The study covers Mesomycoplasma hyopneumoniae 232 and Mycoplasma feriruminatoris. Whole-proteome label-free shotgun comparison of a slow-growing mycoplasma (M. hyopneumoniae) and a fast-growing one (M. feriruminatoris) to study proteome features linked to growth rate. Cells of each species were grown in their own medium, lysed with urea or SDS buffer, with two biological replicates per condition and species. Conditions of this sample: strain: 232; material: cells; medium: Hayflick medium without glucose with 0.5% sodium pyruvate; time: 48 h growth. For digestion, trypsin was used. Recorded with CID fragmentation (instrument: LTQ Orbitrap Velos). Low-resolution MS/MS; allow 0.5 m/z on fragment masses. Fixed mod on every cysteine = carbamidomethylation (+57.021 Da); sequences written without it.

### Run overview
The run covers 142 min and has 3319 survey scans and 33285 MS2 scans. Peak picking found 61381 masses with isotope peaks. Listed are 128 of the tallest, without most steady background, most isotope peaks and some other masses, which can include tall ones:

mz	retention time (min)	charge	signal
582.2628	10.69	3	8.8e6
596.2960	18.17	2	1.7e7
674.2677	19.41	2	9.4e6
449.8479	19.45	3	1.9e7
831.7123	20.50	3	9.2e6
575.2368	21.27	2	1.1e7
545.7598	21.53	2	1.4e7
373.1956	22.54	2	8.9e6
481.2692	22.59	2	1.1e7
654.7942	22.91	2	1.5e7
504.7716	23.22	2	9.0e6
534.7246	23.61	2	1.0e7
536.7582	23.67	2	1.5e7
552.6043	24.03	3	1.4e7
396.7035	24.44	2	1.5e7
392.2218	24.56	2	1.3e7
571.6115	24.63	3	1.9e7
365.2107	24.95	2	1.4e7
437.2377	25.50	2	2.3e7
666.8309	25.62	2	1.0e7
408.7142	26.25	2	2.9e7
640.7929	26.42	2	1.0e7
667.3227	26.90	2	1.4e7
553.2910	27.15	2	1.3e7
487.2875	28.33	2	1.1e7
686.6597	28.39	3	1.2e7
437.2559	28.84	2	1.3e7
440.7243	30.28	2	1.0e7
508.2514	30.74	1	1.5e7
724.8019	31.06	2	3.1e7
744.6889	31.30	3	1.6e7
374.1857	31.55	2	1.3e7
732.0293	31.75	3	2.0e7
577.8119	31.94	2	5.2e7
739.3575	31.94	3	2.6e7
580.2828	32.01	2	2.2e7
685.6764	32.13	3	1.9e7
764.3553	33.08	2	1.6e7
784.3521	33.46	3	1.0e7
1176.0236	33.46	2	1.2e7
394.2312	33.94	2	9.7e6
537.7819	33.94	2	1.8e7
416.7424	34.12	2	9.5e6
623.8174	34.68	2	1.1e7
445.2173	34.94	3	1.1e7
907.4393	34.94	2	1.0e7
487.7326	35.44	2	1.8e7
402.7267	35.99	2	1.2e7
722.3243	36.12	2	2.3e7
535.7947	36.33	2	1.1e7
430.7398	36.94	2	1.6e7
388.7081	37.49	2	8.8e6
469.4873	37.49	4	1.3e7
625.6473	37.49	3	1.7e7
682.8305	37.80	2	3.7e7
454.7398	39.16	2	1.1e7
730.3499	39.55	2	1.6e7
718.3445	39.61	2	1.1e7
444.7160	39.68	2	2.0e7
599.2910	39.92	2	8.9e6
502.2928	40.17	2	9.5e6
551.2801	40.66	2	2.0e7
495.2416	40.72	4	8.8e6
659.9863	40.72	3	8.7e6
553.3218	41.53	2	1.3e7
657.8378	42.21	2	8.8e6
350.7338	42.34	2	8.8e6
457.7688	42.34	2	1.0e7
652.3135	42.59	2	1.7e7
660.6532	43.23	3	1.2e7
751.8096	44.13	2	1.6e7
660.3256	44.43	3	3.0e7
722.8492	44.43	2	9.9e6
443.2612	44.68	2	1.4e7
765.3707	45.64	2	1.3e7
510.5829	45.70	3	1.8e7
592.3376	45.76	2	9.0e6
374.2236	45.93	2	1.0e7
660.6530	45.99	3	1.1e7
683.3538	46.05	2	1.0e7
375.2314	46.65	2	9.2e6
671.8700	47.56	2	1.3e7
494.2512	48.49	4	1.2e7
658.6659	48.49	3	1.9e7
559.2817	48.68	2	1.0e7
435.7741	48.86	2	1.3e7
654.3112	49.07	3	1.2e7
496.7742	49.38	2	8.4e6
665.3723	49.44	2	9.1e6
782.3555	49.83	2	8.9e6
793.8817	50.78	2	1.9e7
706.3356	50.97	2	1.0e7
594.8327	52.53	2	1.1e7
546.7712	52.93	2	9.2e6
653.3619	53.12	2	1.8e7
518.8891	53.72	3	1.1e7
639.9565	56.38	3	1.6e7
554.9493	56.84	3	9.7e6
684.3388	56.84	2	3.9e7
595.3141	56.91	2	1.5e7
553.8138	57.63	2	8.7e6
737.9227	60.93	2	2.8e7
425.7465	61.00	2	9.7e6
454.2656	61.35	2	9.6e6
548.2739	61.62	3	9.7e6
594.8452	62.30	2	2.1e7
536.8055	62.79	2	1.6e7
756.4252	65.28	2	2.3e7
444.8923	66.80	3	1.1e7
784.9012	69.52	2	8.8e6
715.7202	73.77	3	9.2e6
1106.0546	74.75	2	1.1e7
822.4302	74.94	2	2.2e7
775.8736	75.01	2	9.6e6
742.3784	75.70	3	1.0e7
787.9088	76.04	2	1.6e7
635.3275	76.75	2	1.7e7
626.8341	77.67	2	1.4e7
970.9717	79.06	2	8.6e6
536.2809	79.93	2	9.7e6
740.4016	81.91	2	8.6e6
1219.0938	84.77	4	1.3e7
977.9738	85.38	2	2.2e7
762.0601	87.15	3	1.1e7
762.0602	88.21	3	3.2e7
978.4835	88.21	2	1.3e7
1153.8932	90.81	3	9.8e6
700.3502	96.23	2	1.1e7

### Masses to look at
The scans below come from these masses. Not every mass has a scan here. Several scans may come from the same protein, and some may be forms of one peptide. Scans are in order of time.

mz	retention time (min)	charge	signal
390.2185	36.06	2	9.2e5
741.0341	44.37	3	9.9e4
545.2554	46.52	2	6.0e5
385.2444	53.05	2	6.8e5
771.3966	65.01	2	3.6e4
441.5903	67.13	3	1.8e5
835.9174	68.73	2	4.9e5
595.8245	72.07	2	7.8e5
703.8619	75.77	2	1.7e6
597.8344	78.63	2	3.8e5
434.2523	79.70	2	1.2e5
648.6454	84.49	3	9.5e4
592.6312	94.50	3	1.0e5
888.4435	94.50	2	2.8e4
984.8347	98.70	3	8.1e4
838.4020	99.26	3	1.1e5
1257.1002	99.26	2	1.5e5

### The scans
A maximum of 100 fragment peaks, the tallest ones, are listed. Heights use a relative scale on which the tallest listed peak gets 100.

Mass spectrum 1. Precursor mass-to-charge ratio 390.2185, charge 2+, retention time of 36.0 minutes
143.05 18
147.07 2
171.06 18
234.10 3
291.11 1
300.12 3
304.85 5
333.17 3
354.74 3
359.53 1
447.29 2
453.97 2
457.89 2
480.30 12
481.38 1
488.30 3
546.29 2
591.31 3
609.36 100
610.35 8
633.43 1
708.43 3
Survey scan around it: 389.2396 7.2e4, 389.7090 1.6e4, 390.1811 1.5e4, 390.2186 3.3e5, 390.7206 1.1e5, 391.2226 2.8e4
Fragment ions: 147.07 = y1+ +K, 234.10 = y2+ +S, 333.17 = y3+ +V, 480.30 = y4+ +F, 609.36 = y5+ +E, 708.43 = y6+ +V, 354.74 = y6++, 171.06 = b2+ +AV, 300.12 = b3+ +E, 447.29 = b4+ +F, 546.29 = b5+ +V, 591.31 = y5-H2O+, 143.05 = a2+, 481.38 = y4+ iso1, 610.35 = y5+ iso1
Proposed sequence: AVEFVSK, probability 99%
From: Cof-type HAD-IIB family hydrolase (mhp483, Q600H2, Mesomycoplasma hyopneumoniae)

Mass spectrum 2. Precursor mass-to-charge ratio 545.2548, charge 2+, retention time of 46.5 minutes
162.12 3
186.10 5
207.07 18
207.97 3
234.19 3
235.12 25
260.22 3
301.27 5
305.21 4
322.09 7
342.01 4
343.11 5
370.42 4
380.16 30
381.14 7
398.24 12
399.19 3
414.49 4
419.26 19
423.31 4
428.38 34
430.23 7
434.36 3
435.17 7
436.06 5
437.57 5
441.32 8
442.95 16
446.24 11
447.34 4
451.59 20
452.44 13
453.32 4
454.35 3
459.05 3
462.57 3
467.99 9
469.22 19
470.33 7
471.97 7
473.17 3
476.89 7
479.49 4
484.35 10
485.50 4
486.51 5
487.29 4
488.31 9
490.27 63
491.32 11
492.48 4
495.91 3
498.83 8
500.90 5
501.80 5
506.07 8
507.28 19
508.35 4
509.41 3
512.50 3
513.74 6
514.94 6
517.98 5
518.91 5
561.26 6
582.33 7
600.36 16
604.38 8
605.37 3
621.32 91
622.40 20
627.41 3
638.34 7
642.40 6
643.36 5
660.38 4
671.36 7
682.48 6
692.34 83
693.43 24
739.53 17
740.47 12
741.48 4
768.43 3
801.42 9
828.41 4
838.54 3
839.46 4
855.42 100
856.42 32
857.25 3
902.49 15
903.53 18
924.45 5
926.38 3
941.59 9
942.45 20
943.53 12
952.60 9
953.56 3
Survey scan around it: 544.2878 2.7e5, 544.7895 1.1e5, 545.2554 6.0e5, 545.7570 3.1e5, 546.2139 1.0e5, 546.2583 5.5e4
Fragment ions: 234.19 = y2+ +SK, 305.21 = y3+ +A, 419.26 = y4+ +N, 490.27 = y5+ +A, 621.32 = y6+ +M, 692.34 = y7+ +A, 855.42 = y8+ +Y, 428.38 = y8++, 942.45 = y9+ +S, 235.12 = b2+ +FS, 398.24 = b3+ +Y, 469.22 = b4+ +A, 600.36 = b5+ +M, 671.36 = b6+ +A, 924.45 = y9-H2O+, 380.16 = b3-H2O+, 582.33 = b5-H2O+, 926.38 = b9-NH3+, 207.07 = a2+, 441.32 = a4+, 381.14 = b3-H2O+ iso1, 399.19 = b3+ iso1, 470.33 = b4+ iso1, 491.32 = y5+ iso1, 622.40 = y6+ iso1, 693.43 = y7+ iso1, 943.53 = y9+ iso1
Proposed sequence: FSYAMANASK, probability 99%
From: Cof-type HAD-IIB family hydrolase (mhp483, Q600H2, Mesomycoplasma hyopneumoniae)

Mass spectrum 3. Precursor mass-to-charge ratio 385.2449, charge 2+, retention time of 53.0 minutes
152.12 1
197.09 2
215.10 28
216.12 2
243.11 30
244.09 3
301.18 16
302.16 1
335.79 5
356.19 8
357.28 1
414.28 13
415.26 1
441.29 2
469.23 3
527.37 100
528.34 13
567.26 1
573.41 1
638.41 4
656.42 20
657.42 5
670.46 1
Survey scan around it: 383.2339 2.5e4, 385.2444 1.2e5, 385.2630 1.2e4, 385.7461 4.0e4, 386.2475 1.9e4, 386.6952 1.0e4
Fragment ions: 301.18 = y3+ +GPK, 414.28 = y4+ +I, 527.37 = y5+ +L, 656.42 = y6+ +E, 243.11 = b2+ +LE, 356.19 = b3+ +L, 469.23 = b4+ +I, 638.41 = y6-H2O+, 215.10 = a2+, 441.29 = a4+, 357.28 = b3+ iso1, 415.26 = y4+ iso1, 528.34 = y5+ iso1, 657.42 = y6+ iso1
Proposed sequence: LELIGPK, probability 99%
From: Cof-type HAD-IIB family hydrolase (mhp483, Q600H2, Mesomycoplasma hyopneumoniae)

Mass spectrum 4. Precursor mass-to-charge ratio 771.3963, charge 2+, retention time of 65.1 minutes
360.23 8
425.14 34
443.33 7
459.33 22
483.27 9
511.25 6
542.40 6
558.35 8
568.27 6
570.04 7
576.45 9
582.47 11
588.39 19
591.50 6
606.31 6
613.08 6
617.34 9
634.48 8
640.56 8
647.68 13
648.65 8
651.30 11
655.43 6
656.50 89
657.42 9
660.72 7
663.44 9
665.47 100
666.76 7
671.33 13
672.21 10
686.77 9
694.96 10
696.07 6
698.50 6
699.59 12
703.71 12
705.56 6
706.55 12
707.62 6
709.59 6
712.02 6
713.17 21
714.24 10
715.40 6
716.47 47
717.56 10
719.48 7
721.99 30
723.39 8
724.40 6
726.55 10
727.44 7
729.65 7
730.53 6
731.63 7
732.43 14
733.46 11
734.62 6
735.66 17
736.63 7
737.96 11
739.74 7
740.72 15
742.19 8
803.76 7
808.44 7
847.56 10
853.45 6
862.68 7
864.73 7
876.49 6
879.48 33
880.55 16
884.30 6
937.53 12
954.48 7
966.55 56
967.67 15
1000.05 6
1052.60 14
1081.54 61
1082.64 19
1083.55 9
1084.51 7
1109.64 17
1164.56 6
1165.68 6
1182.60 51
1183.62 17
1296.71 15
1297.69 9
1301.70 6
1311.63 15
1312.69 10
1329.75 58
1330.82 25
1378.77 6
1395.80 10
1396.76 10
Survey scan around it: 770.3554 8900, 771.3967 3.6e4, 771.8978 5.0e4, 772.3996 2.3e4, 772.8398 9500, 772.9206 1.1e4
Fragment ions: 459.33 = y4+, 588.39 = y5+ +E, 716.47 = y6+ +Q, 879.48 = y7+ +Y, 966.55 = y8+ +S, 1081.54 = y9+ +D, 1182.60 = y10+ +T, 1329.75 = y11+ +F, 665.47 = y11++, 721.99 = y12++ +I, 360.23 = b3+ +VIF, 576.45 = b5+ +TD, 663.44 = b6+ +S, 954.48 = b8+ +YQ, 1296.71 = b11+ +ENV, 1395.80 = b12+ +V, 698.50 = y6-H2O+, 1164.56 = y10-H2O+, 1311.63 = y11-H2O+, 656.50 = y11-H2O++, 443.33 = b4-H2O+, 558.35 = b5-H2O+, 808.44 = b7-H2O+, 937.53 = b8-NH3+, 1378.77 = b12-NH3+, 717.56 = y6+ iso1, 880.55 = y7+ iso1, 967.67 = y8+ iso1, 1082.64 = y9+ iso1, 1183.62 = y10+ iso1, 1297.69 = b11+ iso1, 1330.82 = y11+ iso1, 1396.76 = b12+ iso1
Proposed sequence: VIFTDSYQENVVK, probability 99%
From: Cof-type HAD-IIB family hydrolase (mhp483, Q600H2, Mesomycoplasma hyopneumoniae)

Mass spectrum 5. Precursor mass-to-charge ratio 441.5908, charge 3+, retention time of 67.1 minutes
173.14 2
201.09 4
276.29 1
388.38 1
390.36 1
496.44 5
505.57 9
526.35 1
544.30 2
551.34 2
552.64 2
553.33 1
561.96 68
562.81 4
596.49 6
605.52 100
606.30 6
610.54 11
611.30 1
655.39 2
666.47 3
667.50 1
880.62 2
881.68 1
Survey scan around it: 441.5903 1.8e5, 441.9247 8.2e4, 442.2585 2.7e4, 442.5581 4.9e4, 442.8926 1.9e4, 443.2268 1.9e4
Fragment ions: 666.47 = y5+, 880.62 = y7+ +TI, 505.57 = y8++ +E, 561.96 = y9++ +L, 605.52 = y10++ +S, 201.09 = b2+ +IS, 544.30 = b5+ +LET, 496.44 = y8-H2O++, 596.49 = y10-H2O++, 173.14 = a2+, 667.50 = y5+ iso1
Proposed sequence: ISLETIDYIKK, probability 50%; alternatively ISLETIDYLKK, probability 50%
Mass alone cannot separate the I and L versions.
From: Cof-type HAD-IIB family hydrolase (mhp483, Q600H2, Mesomycoplasma hyopneumoniae)

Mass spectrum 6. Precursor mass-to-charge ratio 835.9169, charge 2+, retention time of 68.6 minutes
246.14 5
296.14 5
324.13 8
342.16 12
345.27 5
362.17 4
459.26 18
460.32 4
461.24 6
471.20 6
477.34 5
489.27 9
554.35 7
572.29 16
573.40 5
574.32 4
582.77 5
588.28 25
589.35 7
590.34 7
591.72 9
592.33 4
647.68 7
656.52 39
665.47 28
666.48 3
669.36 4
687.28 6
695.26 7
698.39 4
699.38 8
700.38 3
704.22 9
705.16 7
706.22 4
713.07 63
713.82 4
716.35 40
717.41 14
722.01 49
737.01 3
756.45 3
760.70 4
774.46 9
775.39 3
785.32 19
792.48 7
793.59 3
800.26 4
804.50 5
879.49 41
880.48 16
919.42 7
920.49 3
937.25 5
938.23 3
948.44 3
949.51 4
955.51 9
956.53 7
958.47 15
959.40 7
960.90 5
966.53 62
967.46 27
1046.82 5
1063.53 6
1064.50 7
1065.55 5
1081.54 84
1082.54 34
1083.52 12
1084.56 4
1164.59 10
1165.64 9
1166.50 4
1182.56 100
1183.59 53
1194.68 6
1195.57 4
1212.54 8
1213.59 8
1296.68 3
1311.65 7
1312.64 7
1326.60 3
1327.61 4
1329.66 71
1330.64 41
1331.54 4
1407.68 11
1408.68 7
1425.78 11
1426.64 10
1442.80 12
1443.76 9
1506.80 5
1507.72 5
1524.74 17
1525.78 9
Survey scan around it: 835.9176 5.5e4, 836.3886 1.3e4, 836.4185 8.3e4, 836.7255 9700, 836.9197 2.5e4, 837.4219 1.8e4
Against scan 4, this peptide measures about 129.04 Da heavier. Recurring here: scan 4's y6+, y7+, y8+, y9+, y10+, y11+, y11++ and y12++. Moved by the same mass: scan 4's b3+ to 489.27 (b4+ here), b6+ to 792.48 (b7+ here), b8+ to 1083.52 (b9+ here), b12+ to 1524.74 (b13+ here).
Fragment ions: 246.14 = y2+ +VK, 345.27 = y3+ +V, 459.26 = y4+ +N, 588.28 = y5+ +E, 716.35 = y6+ +Q, 879.49 = y7+ +Y, 966.53 = y8+ +S, 1081.54 = y9+ +D, 1182.56 = y10+ +T, 591.72 = y10++, 1329.66 = y11+ +F, 665.47 = y11++, 1442.80 = y12+ +I, 722.01 = y12++, 342.16 = b3+ +EVI, 489.27 = b4+ +F, 590.34 = b5+ +T, 792.48 = b7+ +DS, 955.51 = b8+ +Y, 1083.52 = b9+ +Q, 1212.54 = b10+ +E, 1326.60 = b11+ +N, 1524.74 = b13+ +VV, 698.39 = y6-H2O+, 699.38 = y6-NH3+, 948.44 = y8-H2O+, 949.51 = y8-NH3+, 1063.53 = y9-H2O+, 1064.50 = y9-NH3+, 1164.59 = y10-H2O+, 1311.65 = y11-H2O+, 656.52 = y11-H2O++, 713.07 = y12-H2O++, 324.13 = b3-H2O+, 471.20 = b4-H2O+, 572.29 = b5-H2O+, 687.28 = b6-H2O+, 774.46 = b7-H2O+, 1407.68 = b12-H2O+, 1506.80 = b13-H2O+, 1507.72 = b13-NH3+, 461.24 = a4+, 1425.78 = b12+ or y12-NH3+, 460.32 = y4+ iso1, 573.40 = b5-H2O+ iso1, 589.35 = y5+ iso1, 700.38 = y6-NH3+ iso1, 717.41 = y6+ iso1, 775.39 = b7-H2O+ iso1, 793.59 = b7+ iso1, 880.48 = y7+ iso1, 956.53 = b8+ iso1, 967.46 = y8+ iso1, 1082.54 = y9+ iso1, 1084.56 = b9+ iso1, 1183.59 = y10+ iso1, 1330.64 = y11+ iso1, 1443.76 = y12+ iso1, 1525.78 = b13+ iso1
Proposed sequence: EVIFTDSYQENVVK, probability 99%
From: Cof-type HAD-IIB family hydrolase (mhp483, Q600H2, Mesomycoplasma hyopneumoniae)

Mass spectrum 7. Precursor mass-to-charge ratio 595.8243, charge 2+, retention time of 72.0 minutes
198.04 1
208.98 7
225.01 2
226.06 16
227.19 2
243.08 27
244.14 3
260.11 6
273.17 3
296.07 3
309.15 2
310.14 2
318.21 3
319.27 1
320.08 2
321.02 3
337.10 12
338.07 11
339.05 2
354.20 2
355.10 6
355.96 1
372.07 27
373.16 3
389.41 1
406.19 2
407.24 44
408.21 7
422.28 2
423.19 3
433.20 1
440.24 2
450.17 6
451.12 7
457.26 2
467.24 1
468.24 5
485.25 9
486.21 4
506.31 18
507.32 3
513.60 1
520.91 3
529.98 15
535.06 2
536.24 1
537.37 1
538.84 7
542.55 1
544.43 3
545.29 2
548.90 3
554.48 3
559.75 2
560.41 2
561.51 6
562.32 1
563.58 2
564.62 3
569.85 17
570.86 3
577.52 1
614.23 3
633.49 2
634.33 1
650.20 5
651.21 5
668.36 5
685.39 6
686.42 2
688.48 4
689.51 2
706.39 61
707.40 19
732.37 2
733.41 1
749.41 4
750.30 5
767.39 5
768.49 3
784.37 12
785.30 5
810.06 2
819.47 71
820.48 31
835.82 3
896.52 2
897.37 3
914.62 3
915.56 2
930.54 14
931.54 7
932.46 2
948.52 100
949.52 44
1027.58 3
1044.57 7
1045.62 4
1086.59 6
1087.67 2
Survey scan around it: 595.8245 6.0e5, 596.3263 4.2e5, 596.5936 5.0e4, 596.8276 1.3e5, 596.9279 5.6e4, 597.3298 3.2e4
Fragment ions: 260.11 = y2+ +IK, 407.24 = y3+ +F, 506.31 = y4+ +V, 706.39 = y6+ +EA, 819.47 = y7+ +L, 948.52 = y8+ +E, 243.08 = b2+ +NQ, 372.07 = b3+ +E, 485.25 = b4+ +L, 614.23 = b5+ +E, 685.39 = b6+ +A, 784.37 = b7+ +V, 1044.57 = b9+ +FI, 688.48 = y6-H2O+, 930.54 = y8-H2O+, 529.98 = y9-H2O++, 226.06 = b2-NH3+, 355.10 = b3-NH3+, 468.24 = b4-NH3+, 668.36 = b6-NH3+, 767.39 = b7-NH3+, 1027.58 = b9-NH3+, 355.96 = b3-NH3+ iso1, 373.16 = b3+ iso1, 408.21 = y3+ iso1, 486.21 = b4+ iso1, 507.32 = y4+ iso1, 686.42 = b6+ iso1, 689.51 = y6-H2O+ iso1, 707.40 = y6+ iso1, 768.49 = b7-NH3+ iso1, 785.30 = b7+ iso1, 820.48 = y7+ iso1, 949.52 = y8+ iso1, 1045.62 = b9+ iso1
Proposed sequence: NQELEAVFIK, probability 99%
From: Cof-type HAD-IIB family hydrolase (mhp483, Q600H2, Mesomycoplasma hyopneumoniae)

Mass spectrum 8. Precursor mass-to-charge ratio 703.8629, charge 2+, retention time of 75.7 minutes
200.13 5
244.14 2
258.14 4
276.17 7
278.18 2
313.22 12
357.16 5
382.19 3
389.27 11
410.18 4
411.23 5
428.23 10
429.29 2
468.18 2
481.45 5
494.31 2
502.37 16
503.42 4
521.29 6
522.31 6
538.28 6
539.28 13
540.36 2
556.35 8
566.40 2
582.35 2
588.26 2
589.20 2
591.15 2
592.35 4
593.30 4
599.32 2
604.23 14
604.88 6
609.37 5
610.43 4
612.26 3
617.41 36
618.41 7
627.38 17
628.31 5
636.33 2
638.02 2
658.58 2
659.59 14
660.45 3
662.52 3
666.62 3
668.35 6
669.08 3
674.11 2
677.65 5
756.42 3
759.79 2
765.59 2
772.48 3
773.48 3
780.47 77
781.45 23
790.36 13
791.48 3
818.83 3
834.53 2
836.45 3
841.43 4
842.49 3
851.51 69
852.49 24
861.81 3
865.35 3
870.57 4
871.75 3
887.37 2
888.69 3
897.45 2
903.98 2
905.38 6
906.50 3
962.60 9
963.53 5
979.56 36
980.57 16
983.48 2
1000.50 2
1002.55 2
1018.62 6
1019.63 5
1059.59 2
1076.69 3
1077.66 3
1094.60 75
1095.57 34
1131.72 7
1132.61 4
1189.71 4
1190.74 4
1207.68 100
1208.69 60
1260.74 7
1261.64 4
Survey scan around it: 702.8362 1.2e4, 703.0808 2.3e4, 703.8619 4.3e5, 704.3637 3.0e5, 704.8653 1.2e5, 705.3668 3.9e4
Fragment ions: 276.17 = y2+ +EK, 389.27 = y3+ +L, 502.37 = y4+ +L, 617.41 = y5+ +D, 780.47 = y6+ +Y, 851.51 = y7+ +A, 979.56 = y8+ +Q, 1094.60 = y9+ +D, 1207.68 = y10+ +L, 604.23 = y10++, 200.13 = b2+ +AQ, 313.22 = b3+ +L, 428.23 = b4+ +D, 556.35 = b5+ +Q, 627.38 = b6+ +A, 790.36 = b7+ +Y, 905.38 = b8+ +D, 1018.62 = b9+ +L, 1131.72 = b10+ +L, 1260.74 = b11+ +E, 962.60 = y8-NH3+, 1189.71 = y10-H2O+, 659.59 = y11-H2O++, 410.18 = b4-H2O+, 411.23 = b4-NH3+, 538.28 = b5-H2O+, 539.28 = b5-NH3+, 609.37 = b6-H2O+, 772.48 = b7-H2O+, 887.37 = b8-H2O+, 1000.50 = b9-H2O+, 429.29 = b4+ iso1, 503.42 = y4+ iso1, 540.36 = b5-NH3+ iso1, 618.41 = y5+ iso1, 628.31 = b6+ iso1, 781.45 = y6+ iso1, 791.48 = b7+ iso1, 852.49 = y7+ iso1, 906.50 = b8+ iso1, 963.53 = y8-NH3+ iso1, 980.57 = y8+ iso1, 1019.63 = b9+ iso1, 1095.57 = y9+ iso1, 1132.61 = b10+ iso1, 1208.69 = y10+ iso1, 1261.64 = b11+ iso1
Proposed sequence: AQLDQAYDLLEK, probability 99%
From: Cof-type HAD-IIB family hydrolase (mhp483, Q600H2, Mesomycoplasma hyopneumoniae)

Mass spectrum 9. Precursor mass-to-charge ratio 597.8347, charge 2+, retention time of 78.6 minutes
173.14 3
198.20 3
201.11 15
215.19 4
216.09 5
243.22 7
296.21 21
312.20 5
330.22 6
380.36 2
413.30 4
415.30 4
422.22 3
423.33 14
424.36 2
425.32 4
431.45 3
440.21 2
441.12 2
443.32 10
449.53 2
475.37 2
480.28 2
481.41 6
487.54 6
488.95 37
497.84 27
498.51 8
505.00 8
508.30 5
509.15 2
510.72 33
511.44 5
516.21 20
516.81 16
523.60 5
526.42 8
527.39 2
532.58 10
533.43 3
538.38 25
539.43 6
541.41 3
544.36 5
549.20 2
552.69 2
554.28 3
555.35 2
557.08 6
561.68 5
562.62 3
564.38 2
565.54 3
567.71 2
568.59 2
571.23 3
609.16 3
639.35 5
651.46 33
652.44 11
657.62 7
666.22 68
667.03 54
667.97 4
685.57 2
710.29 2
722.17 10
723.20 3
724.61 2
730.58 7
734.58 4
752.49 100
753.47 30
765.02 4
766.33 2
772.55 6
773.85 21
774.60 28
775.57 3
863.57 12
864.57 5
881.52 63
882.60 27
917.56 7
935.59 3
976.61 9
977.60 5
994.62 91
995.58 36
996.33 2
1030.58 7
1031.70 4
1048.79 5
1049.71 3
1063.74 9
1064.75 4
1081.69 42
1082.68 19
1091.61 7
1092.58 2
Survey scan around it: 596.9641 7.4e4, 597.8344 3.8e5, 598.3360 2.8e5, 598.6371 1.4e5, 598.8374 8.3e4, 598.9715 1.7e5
Fragment ions: 423.33 = y3+ +YIK, 538.38 = y4+ +D, 651.46 = y5+ +I, 752.49 = y6+ +T, 881.52 = y7+ +E, 994.62 = y8+ +L, 497.84 = y8++, 1081.69 = y9+ +S, 201.11 = b2+ +IS, 443.32 = b4+ +LE, 544.36 = b5+ +T, 772.55 = b7+ +ID, 935.59 = b8+ +Y, 243.22 = y2-NH3+, 863.57 = y7-H2O+, 976.61 = y8-H2O+, 488.95 = y8-H2O++, 532.58 = y9-H2O++, 296.21 = b3-H2O+, 425.32 = b4-H2O+, 526.42 = b5-H2O+, 639.35 = b6-H2O+, 917.56 = b8-H2O+, 1030.58 = b9-H2O+, 173.14 = a2+, 415.30 = a4+, 424.36 = y3+ iso1, 527.39 = b5-H2O+ iso1, 539.43 = y4+ iso1, 652.44 = y5+ iso1, 753.47 = y6+ iso1, 882.60 = y7+ iso1, 995.58 = y8+ iso1, 1031.70 = b9-H2O+ iso1, 1082.68 = y9+ iso1
Proposed sequence: ISLETIDYIK, probability 50%; alternatively ISLETIDYLK, probability 50%
Mass alone cannot separate the I and L versions.
From: Cof-type HAD-IIB family hydrolase (mhp483, Q600H2, Mesomycoplasma hyopneumoniae)

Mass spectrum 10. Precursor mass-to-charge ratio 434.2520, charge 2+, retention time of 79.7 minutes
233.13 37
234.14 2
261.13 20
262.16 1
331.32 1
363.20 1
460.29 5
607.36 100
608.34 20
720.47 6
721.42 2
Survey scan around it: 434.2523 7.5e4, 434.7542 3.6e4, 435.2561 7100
Fragment ions: 331.32 = y3+ +IAK, 460.29 = y4+ +E, 607.36 = y5+ +F, 720.47 = y6+ +L, 261.13 = b2+ +FL, 721.42 = b6+, 233.13 = a2+, 608.34 = y5+ iso1
Proposed sequence: FLFEIAK, probability 99%
From: Cof-type HAD-IIB family hydrolase (mhp483, Q600H2, Mesomycoplasma hyopneumoniae)

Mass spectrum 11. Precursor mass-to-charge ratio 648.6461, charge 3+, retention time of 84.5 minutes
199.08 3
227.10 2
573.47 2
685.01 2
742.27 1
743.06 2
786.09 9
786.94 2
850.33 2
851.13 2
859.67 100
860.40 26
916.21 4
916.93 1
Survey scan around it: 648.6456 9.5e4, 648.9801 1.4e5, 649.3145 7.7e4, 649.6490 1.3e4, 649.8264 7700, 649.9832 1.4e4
Fragment ions: 786.09 = y13++, 859.67 = y14++ +F, 916.21 = y15++ +I, 227.10 = b2+ +II, 199.08 = a2+
Proposed sequence: IIFSDIDGTLYCHDFK, probability 90%
From: Cof-type HAD-IIB family hydrolase (mhp483, Q600H2, Mesomycoplasma hyopneumoniae)

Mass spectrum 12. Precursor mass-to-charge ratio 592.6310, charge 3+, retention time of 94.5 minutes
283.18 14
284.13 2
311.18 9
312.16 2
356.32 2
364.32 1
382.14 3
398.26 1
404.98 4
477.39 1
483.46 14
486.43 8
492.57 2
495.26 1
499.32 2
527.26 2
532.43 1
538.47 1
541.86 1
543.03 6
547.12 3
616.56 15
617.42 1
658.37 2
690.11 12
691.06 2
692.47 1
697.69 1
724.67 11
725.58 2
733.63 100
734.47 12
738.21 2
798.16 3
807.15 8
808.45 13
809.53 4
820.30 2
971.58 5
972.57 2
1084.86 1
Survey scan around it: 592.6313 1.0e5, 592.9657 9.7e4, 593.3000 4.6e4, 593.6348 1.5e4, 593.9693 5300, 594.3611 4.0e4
Fragment ions: 808.45 = y7+, 404.98 = y7++, 971.58 = y8+ +Y, 486.43 = y8++, 543.03 = y9++ +I, 616.56 = y10++ +F, 690.11 = y11++ +F, 733.63 = y12++ +S, 807.15 = y13++ +F, 311.18 = b2+ +YF, 658.37 = b10++, 724.67 = y12-H2O++, 483.46 = y12-H2O+++, 798.16 = y13-H2O++, 283.18 = a2+, 809.53 = y7+ iso1, 972.57 = y8+ iso1
Proposed sequence: YFSFFIYPHLQGEK, probability 99%
From: Cof-type HAD-IIB family hydrolase (mhp483, Q600H2, Mesomycoplasma hyopneumoniae)

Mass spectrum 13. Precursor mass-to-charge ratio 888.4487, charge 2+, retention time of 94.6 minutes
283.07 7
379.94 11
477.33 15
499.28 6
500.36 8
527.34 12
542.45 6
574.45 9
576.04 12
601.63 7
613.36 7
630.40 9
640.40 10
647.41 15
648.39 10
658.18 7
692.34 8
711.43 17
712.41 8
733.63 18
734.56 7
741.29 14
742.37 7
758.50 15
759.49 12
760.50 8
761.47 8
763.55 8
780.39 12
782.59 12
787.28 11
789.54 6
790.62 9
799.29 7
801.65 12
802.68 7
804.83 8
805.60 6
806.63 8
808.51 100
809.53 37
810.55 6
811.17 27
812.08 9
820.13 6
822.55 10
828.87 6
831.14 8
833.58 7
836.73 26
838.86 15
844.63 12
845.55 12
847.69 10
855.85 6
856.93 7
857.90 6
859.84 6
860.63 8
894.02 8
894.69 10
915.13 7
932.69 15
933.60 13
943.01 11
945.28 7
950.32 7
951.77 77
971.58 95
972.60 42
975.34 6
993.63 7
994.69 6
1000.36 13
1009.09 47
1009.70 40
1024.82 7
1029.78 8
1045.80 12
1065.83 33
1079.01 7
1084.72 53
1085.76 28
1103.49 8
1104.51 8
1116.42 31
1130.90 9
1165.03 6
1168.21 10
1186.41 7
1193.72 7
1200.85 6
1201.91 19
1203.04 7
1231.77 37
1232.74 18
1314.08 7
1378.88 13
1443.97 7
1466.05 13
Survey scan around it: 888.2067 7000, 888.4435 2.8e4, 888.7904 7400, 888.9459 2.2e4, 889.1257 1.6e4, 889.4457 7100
Same neutral mass as scan 12, in a different charge state and at about the same time. The peaks in common include scan 12's y7+, y8+ and y12++.
Fragment ions: 574.45 = y5+, 711.43 = y6+ +H, 808.51 = y7+ +P, 971.58 = y8+ +Y, 1084.72 = y9+ +I, 1231.77 = y10+ +F, 1378.88 = y11+ +F, 733.63 = y12++ +S, 692.34 = b5+, 527.34 = b4-H2O+, 712.41 = y6+ iso1, 809.53 = y7+ iso1, 972.60 = y8+ iso1, 1085.76 = y9+ iso1, 1232.74 = y10+ iso1
Proposed sequence: YFSFFIYPHLQGEK, probability 90%
From: Cof-type HAD-IIB family hydrolase (mhp483, Q600H2, Mesomycoplasma hyopneumoniae)

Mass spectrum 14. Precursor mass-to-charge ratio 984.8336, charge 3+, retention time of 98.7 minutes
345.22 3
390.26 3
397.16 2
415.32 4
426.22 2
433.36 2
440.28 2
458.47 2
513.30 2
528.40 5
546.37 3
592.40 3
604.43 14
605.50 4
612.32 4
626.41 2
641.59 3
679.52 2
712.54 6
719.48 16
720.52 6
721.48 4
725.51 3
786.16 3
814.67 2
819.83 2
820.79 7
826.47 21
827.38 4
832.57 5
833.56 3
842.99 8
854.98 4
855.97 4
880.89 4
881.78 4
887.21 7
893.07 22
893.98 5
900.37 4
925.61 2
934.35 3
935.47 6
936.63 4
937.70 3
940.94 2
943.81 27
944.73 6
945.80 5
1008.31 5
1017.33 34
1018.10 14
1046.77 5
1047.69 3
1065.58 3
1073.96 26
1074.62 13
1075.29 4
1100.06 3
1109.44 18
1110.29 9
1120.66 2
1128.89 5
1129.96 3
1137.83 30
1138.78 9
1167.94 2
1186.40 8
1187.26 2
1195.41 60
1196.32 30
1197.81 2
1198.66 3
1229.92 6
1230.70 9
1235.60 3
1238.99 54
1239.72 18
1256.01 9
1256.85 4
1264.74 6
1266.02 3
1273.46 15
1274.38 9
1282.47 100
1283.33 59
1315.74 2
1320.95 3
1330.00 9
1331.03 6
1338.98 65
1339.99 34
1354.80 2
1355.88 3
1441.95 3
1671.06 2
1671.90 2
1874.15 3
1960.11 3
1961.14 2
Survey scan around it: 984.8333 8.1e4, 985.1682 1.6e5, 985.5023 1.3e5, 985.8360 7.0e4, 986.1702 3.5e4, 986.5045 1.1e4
Fragment ions: 604.43 = y6+, 719.48 = y7+ +N[Deamidated], 832.57 = y8+ +I, 1046.77 = y10+ +TL, 592.40 = y11++ +H, 1355.88 = y13+ +GN[Deamidated], 842.99 = y16++ +LES, 900.37 = y17++ +D, 943.81 = y18++ +S, 1017.33 = y19++ +F, 1073.96 = y20++ +L, 1109.44 = y21++ +A, 1137.83 = y22++ +G, 1195.41 = y23++ +N, 1238.99 = y24++ +S, 826.47 = y24+++, 1282.47 = y25++ +S, 1338.98 = y26++ +I, 893.07 = y26+++, 390.26 = b3+ +YII, 546.37 = b5-H2O+, 1186.40 = y23-H2O++ or y23-NH3++, 1273.46 = y25-H2O++ or y25-NH3++, 1330.00 = y26-H2O++ or y26-NH3++, 605.50 = y6+ iso1, 720.52 = y7+ iso1, 833.56 = y8+ iso1, 1047.69 = y10+ iso1
Proposed sequence: YIISSNGALFSDLESGN[Deamidated]HTLIN[Deamidated]GSISLK, probability 50%; alternatively YIISSN[Deamidated]GALFSDLESGNHTLIN[Deamidated]GSISLK, probability 20%
The site of the modification is ambiguous.
From: Cof-type HAD-IIB family hydrolase (mhp483, Q600H2, Mesomycoplasma hyopneumoniae), if the peptide is right

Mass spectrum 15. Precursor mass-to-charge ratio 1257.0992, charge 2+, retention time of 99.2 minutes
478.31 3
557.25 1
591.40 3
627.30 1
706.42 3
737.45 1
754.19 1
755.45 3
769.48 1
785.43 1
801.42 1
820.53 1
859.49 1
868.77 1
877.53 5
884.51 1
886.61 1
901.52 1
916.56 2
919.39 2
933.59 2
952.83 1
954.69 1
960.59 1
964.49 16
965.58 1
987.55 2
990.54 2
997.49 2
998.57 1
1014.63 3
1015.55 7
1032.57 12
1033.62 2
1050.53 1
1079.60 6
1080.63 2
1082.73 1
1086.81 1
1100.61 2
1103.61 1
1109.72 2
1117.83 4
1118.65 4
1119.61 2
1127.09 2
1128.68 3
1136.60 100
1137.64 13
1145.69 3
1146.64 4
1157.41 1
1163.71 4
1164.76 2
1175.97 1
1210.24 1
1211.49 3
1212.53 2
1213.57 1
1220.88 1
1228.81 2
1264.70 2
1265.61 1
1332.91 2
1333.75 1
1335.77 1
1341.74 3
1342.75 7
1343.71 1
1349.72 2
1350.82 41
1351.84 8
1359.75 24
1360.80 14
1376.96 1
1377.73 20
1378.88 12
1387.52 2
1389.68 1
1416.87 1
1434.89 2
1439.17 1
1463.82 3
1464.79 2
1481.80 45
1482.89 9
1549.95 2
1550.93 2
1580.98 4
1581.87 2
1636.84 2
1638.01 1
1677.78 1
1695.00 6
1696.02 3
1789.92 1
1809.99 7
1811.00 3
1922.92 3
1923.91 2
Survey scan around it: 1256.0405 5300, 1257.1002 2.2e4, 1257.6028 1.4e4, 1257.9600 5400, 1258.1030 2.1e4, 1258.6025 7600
Fragment ions: 478.31 = y4+, 706.42 = y6+ +DL, 877.53 = y8+ +GN, 964.49 = y9+ +S, 1079.60 = y10+ +D, 1136.60 = y11+ +G, 1350.82 = y13+ +TI, 1481.80 = y14+ +M, 1580.98 = y15+ +V, 1695.00 = y16+ +N, 1809.99 = y17+ +D, 1032.57 = b9+, 1163.71 = b10+ +M, 1377.73 = b12+ +TI, 1434.89 = b13+ +G, 1636.84 = b15+ +DS, 1118.65 = y11-H2O+, 1463.82 = y14-H2O+, 916.56 = b8-NH3+, 1014.63 = b9-H2O+, 1015.55 = b9-NH3+, 1145.69 = b10-H2O+, 1146.64 = b10-NH3+, 1359.75 = b12-H2O+, 965.58 = y9+ iso1, 1033.62 = b9+ iso1, 1080.63 = y10+ iso1, 1137.64 = y11+ iso1, 1164.76 = b10+ iso1, 1351.84 = y13+ iso1, 1360.80 = b12-H2O+ iso1, 1378.88 = b12+ iso1, 1482.89 = y14+ iso1, 1581.87 = y15+ iso1, 1638.01 = b15+ iso1, 1696.02 = y16+ iso1, 1811.00 = y17+ iso1
Proposed sequence: IFQSDLDNVMTIGDSGNDLSMLK, probability 99%
From: Cof-type HAD-IIB family hydrolase (mhp483, Q600H2, Mesomycoplasma hyopneumoniae)

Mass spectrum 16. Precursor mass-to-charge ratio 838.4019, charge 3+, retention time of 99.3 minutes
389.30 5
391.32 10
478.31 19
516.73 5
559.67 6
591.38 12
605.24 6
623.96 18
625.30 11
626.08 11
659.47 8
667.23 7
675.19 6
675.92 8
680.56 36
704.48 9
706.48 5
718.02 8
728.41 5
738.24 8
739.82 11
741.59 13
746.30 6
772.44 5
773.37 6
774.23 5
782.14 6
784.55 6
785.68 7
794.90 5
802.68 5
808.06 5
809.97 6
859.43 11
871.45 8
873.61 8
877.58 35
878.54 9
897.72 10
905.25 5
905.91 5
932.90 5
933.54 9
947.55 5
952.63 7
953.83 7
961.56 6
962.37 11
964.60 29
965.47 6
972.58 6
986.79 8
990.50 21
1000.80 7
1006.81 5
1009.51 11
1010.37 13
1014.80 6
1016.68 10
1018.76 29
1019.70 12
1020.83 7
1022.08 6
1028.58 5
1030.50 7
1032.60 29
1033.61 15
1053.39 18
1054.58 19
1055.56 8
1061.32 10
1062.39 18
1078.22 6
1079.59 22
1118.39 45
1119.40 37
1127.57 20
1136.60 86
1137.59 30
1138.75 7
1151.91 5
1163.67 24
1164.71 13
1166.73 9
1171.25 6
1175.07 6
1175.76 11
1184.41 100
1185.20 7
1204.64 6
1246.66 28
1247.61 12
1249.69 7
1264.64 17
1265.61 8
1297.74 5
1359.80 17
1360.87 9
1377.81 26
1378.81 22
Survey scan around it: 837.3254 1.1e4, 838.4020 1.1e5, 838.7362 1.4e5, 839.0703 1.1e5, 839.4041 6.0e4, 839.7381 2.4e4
Same neutral mass as scan 15, in a different charge state and at about the same time. Recurring here: that scan's b10+, b12+, y4+, y6+, y8+, y9+, y10+ and y11+.
Fragment ions: 391.32 = y3+ +MLK, 478.31 = y4+ +S, 706.48 = y6+ +DL, 877.58 = y8+ +GN, 964.60 = y9+ +S, 1079.59 = y10+ +D, 1136.60 = y11+ +G, 1249.69 = y12+ +I, 625.30 = y12++, 675.92 = y13++ +T, 741.59 = y14++ +M, 389.30 = b3+ +IFQ, 704.48 = b6+ +SDL, 933.54 = b8+ +DN, 1032.60 = b9+ +V, 1163.67 = b10+ +M, 1264.64 = b11+ +T, 1377.81 = b12+ +I, 718.02 = b13++ +G, 1018.76 = b19++, 1184.41 = b22++ +SML, 947.55 = y9-NH3+, 1246.66 = b11-H2O+, 623.96 = b11-H2O++, 680.56 = b12-H2O++, 809.97 = b15-H2O++, 1009.51 = b19-H2O++, 591.38 = b5+ or y5+, 962.37 = y18++ or b18++, 1118.39 = y21-H2O++ or b21-H2O++, 878.54 = y8+ iso1, 965.47 = y9+ iso1, 1033.61 = b9+ iso1, 1137.59 = y11+ iso1, 1164.71 = b10+ iso1, 1247.61 = b11-H2O+ iso1, 1265.61 = b11+ iso1, 1378.81 = b12+ iso1
Proposed sequence: IFQSDLDNVMTIGDSGNDLSMLK, probability 99%
From: Cof-type HAD-IIB family hydrolase (mhp483, Q600H2, Mesomycoplasma hyopneumoniae)

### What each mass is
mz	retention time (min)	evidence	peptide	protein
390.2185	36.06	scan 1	AVEFVSK	mhp483
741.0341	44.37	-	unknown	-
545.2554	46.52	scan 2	FSYAMANASK	mhp483
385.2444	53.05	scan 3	LELIGPK	mhp483
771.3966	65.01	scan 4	VIFTDSYQENVVK	mhp483
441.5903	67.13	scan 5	ISLETIDYIKK (I or L uncertain)	mhp483
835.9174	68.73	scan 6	EVIFTDSYQENVVK	mhp483
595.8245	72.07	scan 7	NQELEAVFIK	mhp483
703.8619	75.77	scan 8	AQLDQAYDLLEK	mhp483
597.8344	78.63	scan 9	ISLETIDYIK (I or L uncertain)	mhp483
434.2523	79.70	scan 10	FLFEIAK	mhp483
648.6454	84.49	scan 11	IIFSDIDGTLYCHDFK	mhp483
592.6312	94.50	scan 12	YFSFFIYPHLQGEK	mhp483
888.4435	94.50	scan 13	YFSFFIYPHLQGEK	mhp483
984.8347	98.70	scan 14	YIISSNGALFSDLESGN[Deamidated]HTLIN[Deamidated]GSISLK (uncertain)	mhp483, if the peptide is right
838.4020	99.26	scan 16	IFQSDLDNVMTIGDSGNDLSMLK	mhp483
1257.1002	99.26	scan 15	IFQSDLDNVMTIGDSGNDLSMLK	mhp483

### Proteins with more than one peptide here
- Scans 1, 2, 3, 4, 5, 6, 7, 8, 9, 10, 11, 12, 13, 15 and 16: 13 peptides of Cof-type HAD-IIB family hydrolase (mhp483, Q600H2, Mesomycoplasma hyopneumoniae). These scans cover residues 5-31, 92-98, 121-177, 193-222 and 226-235 of its 267 residues. Scan 14 may belong here too.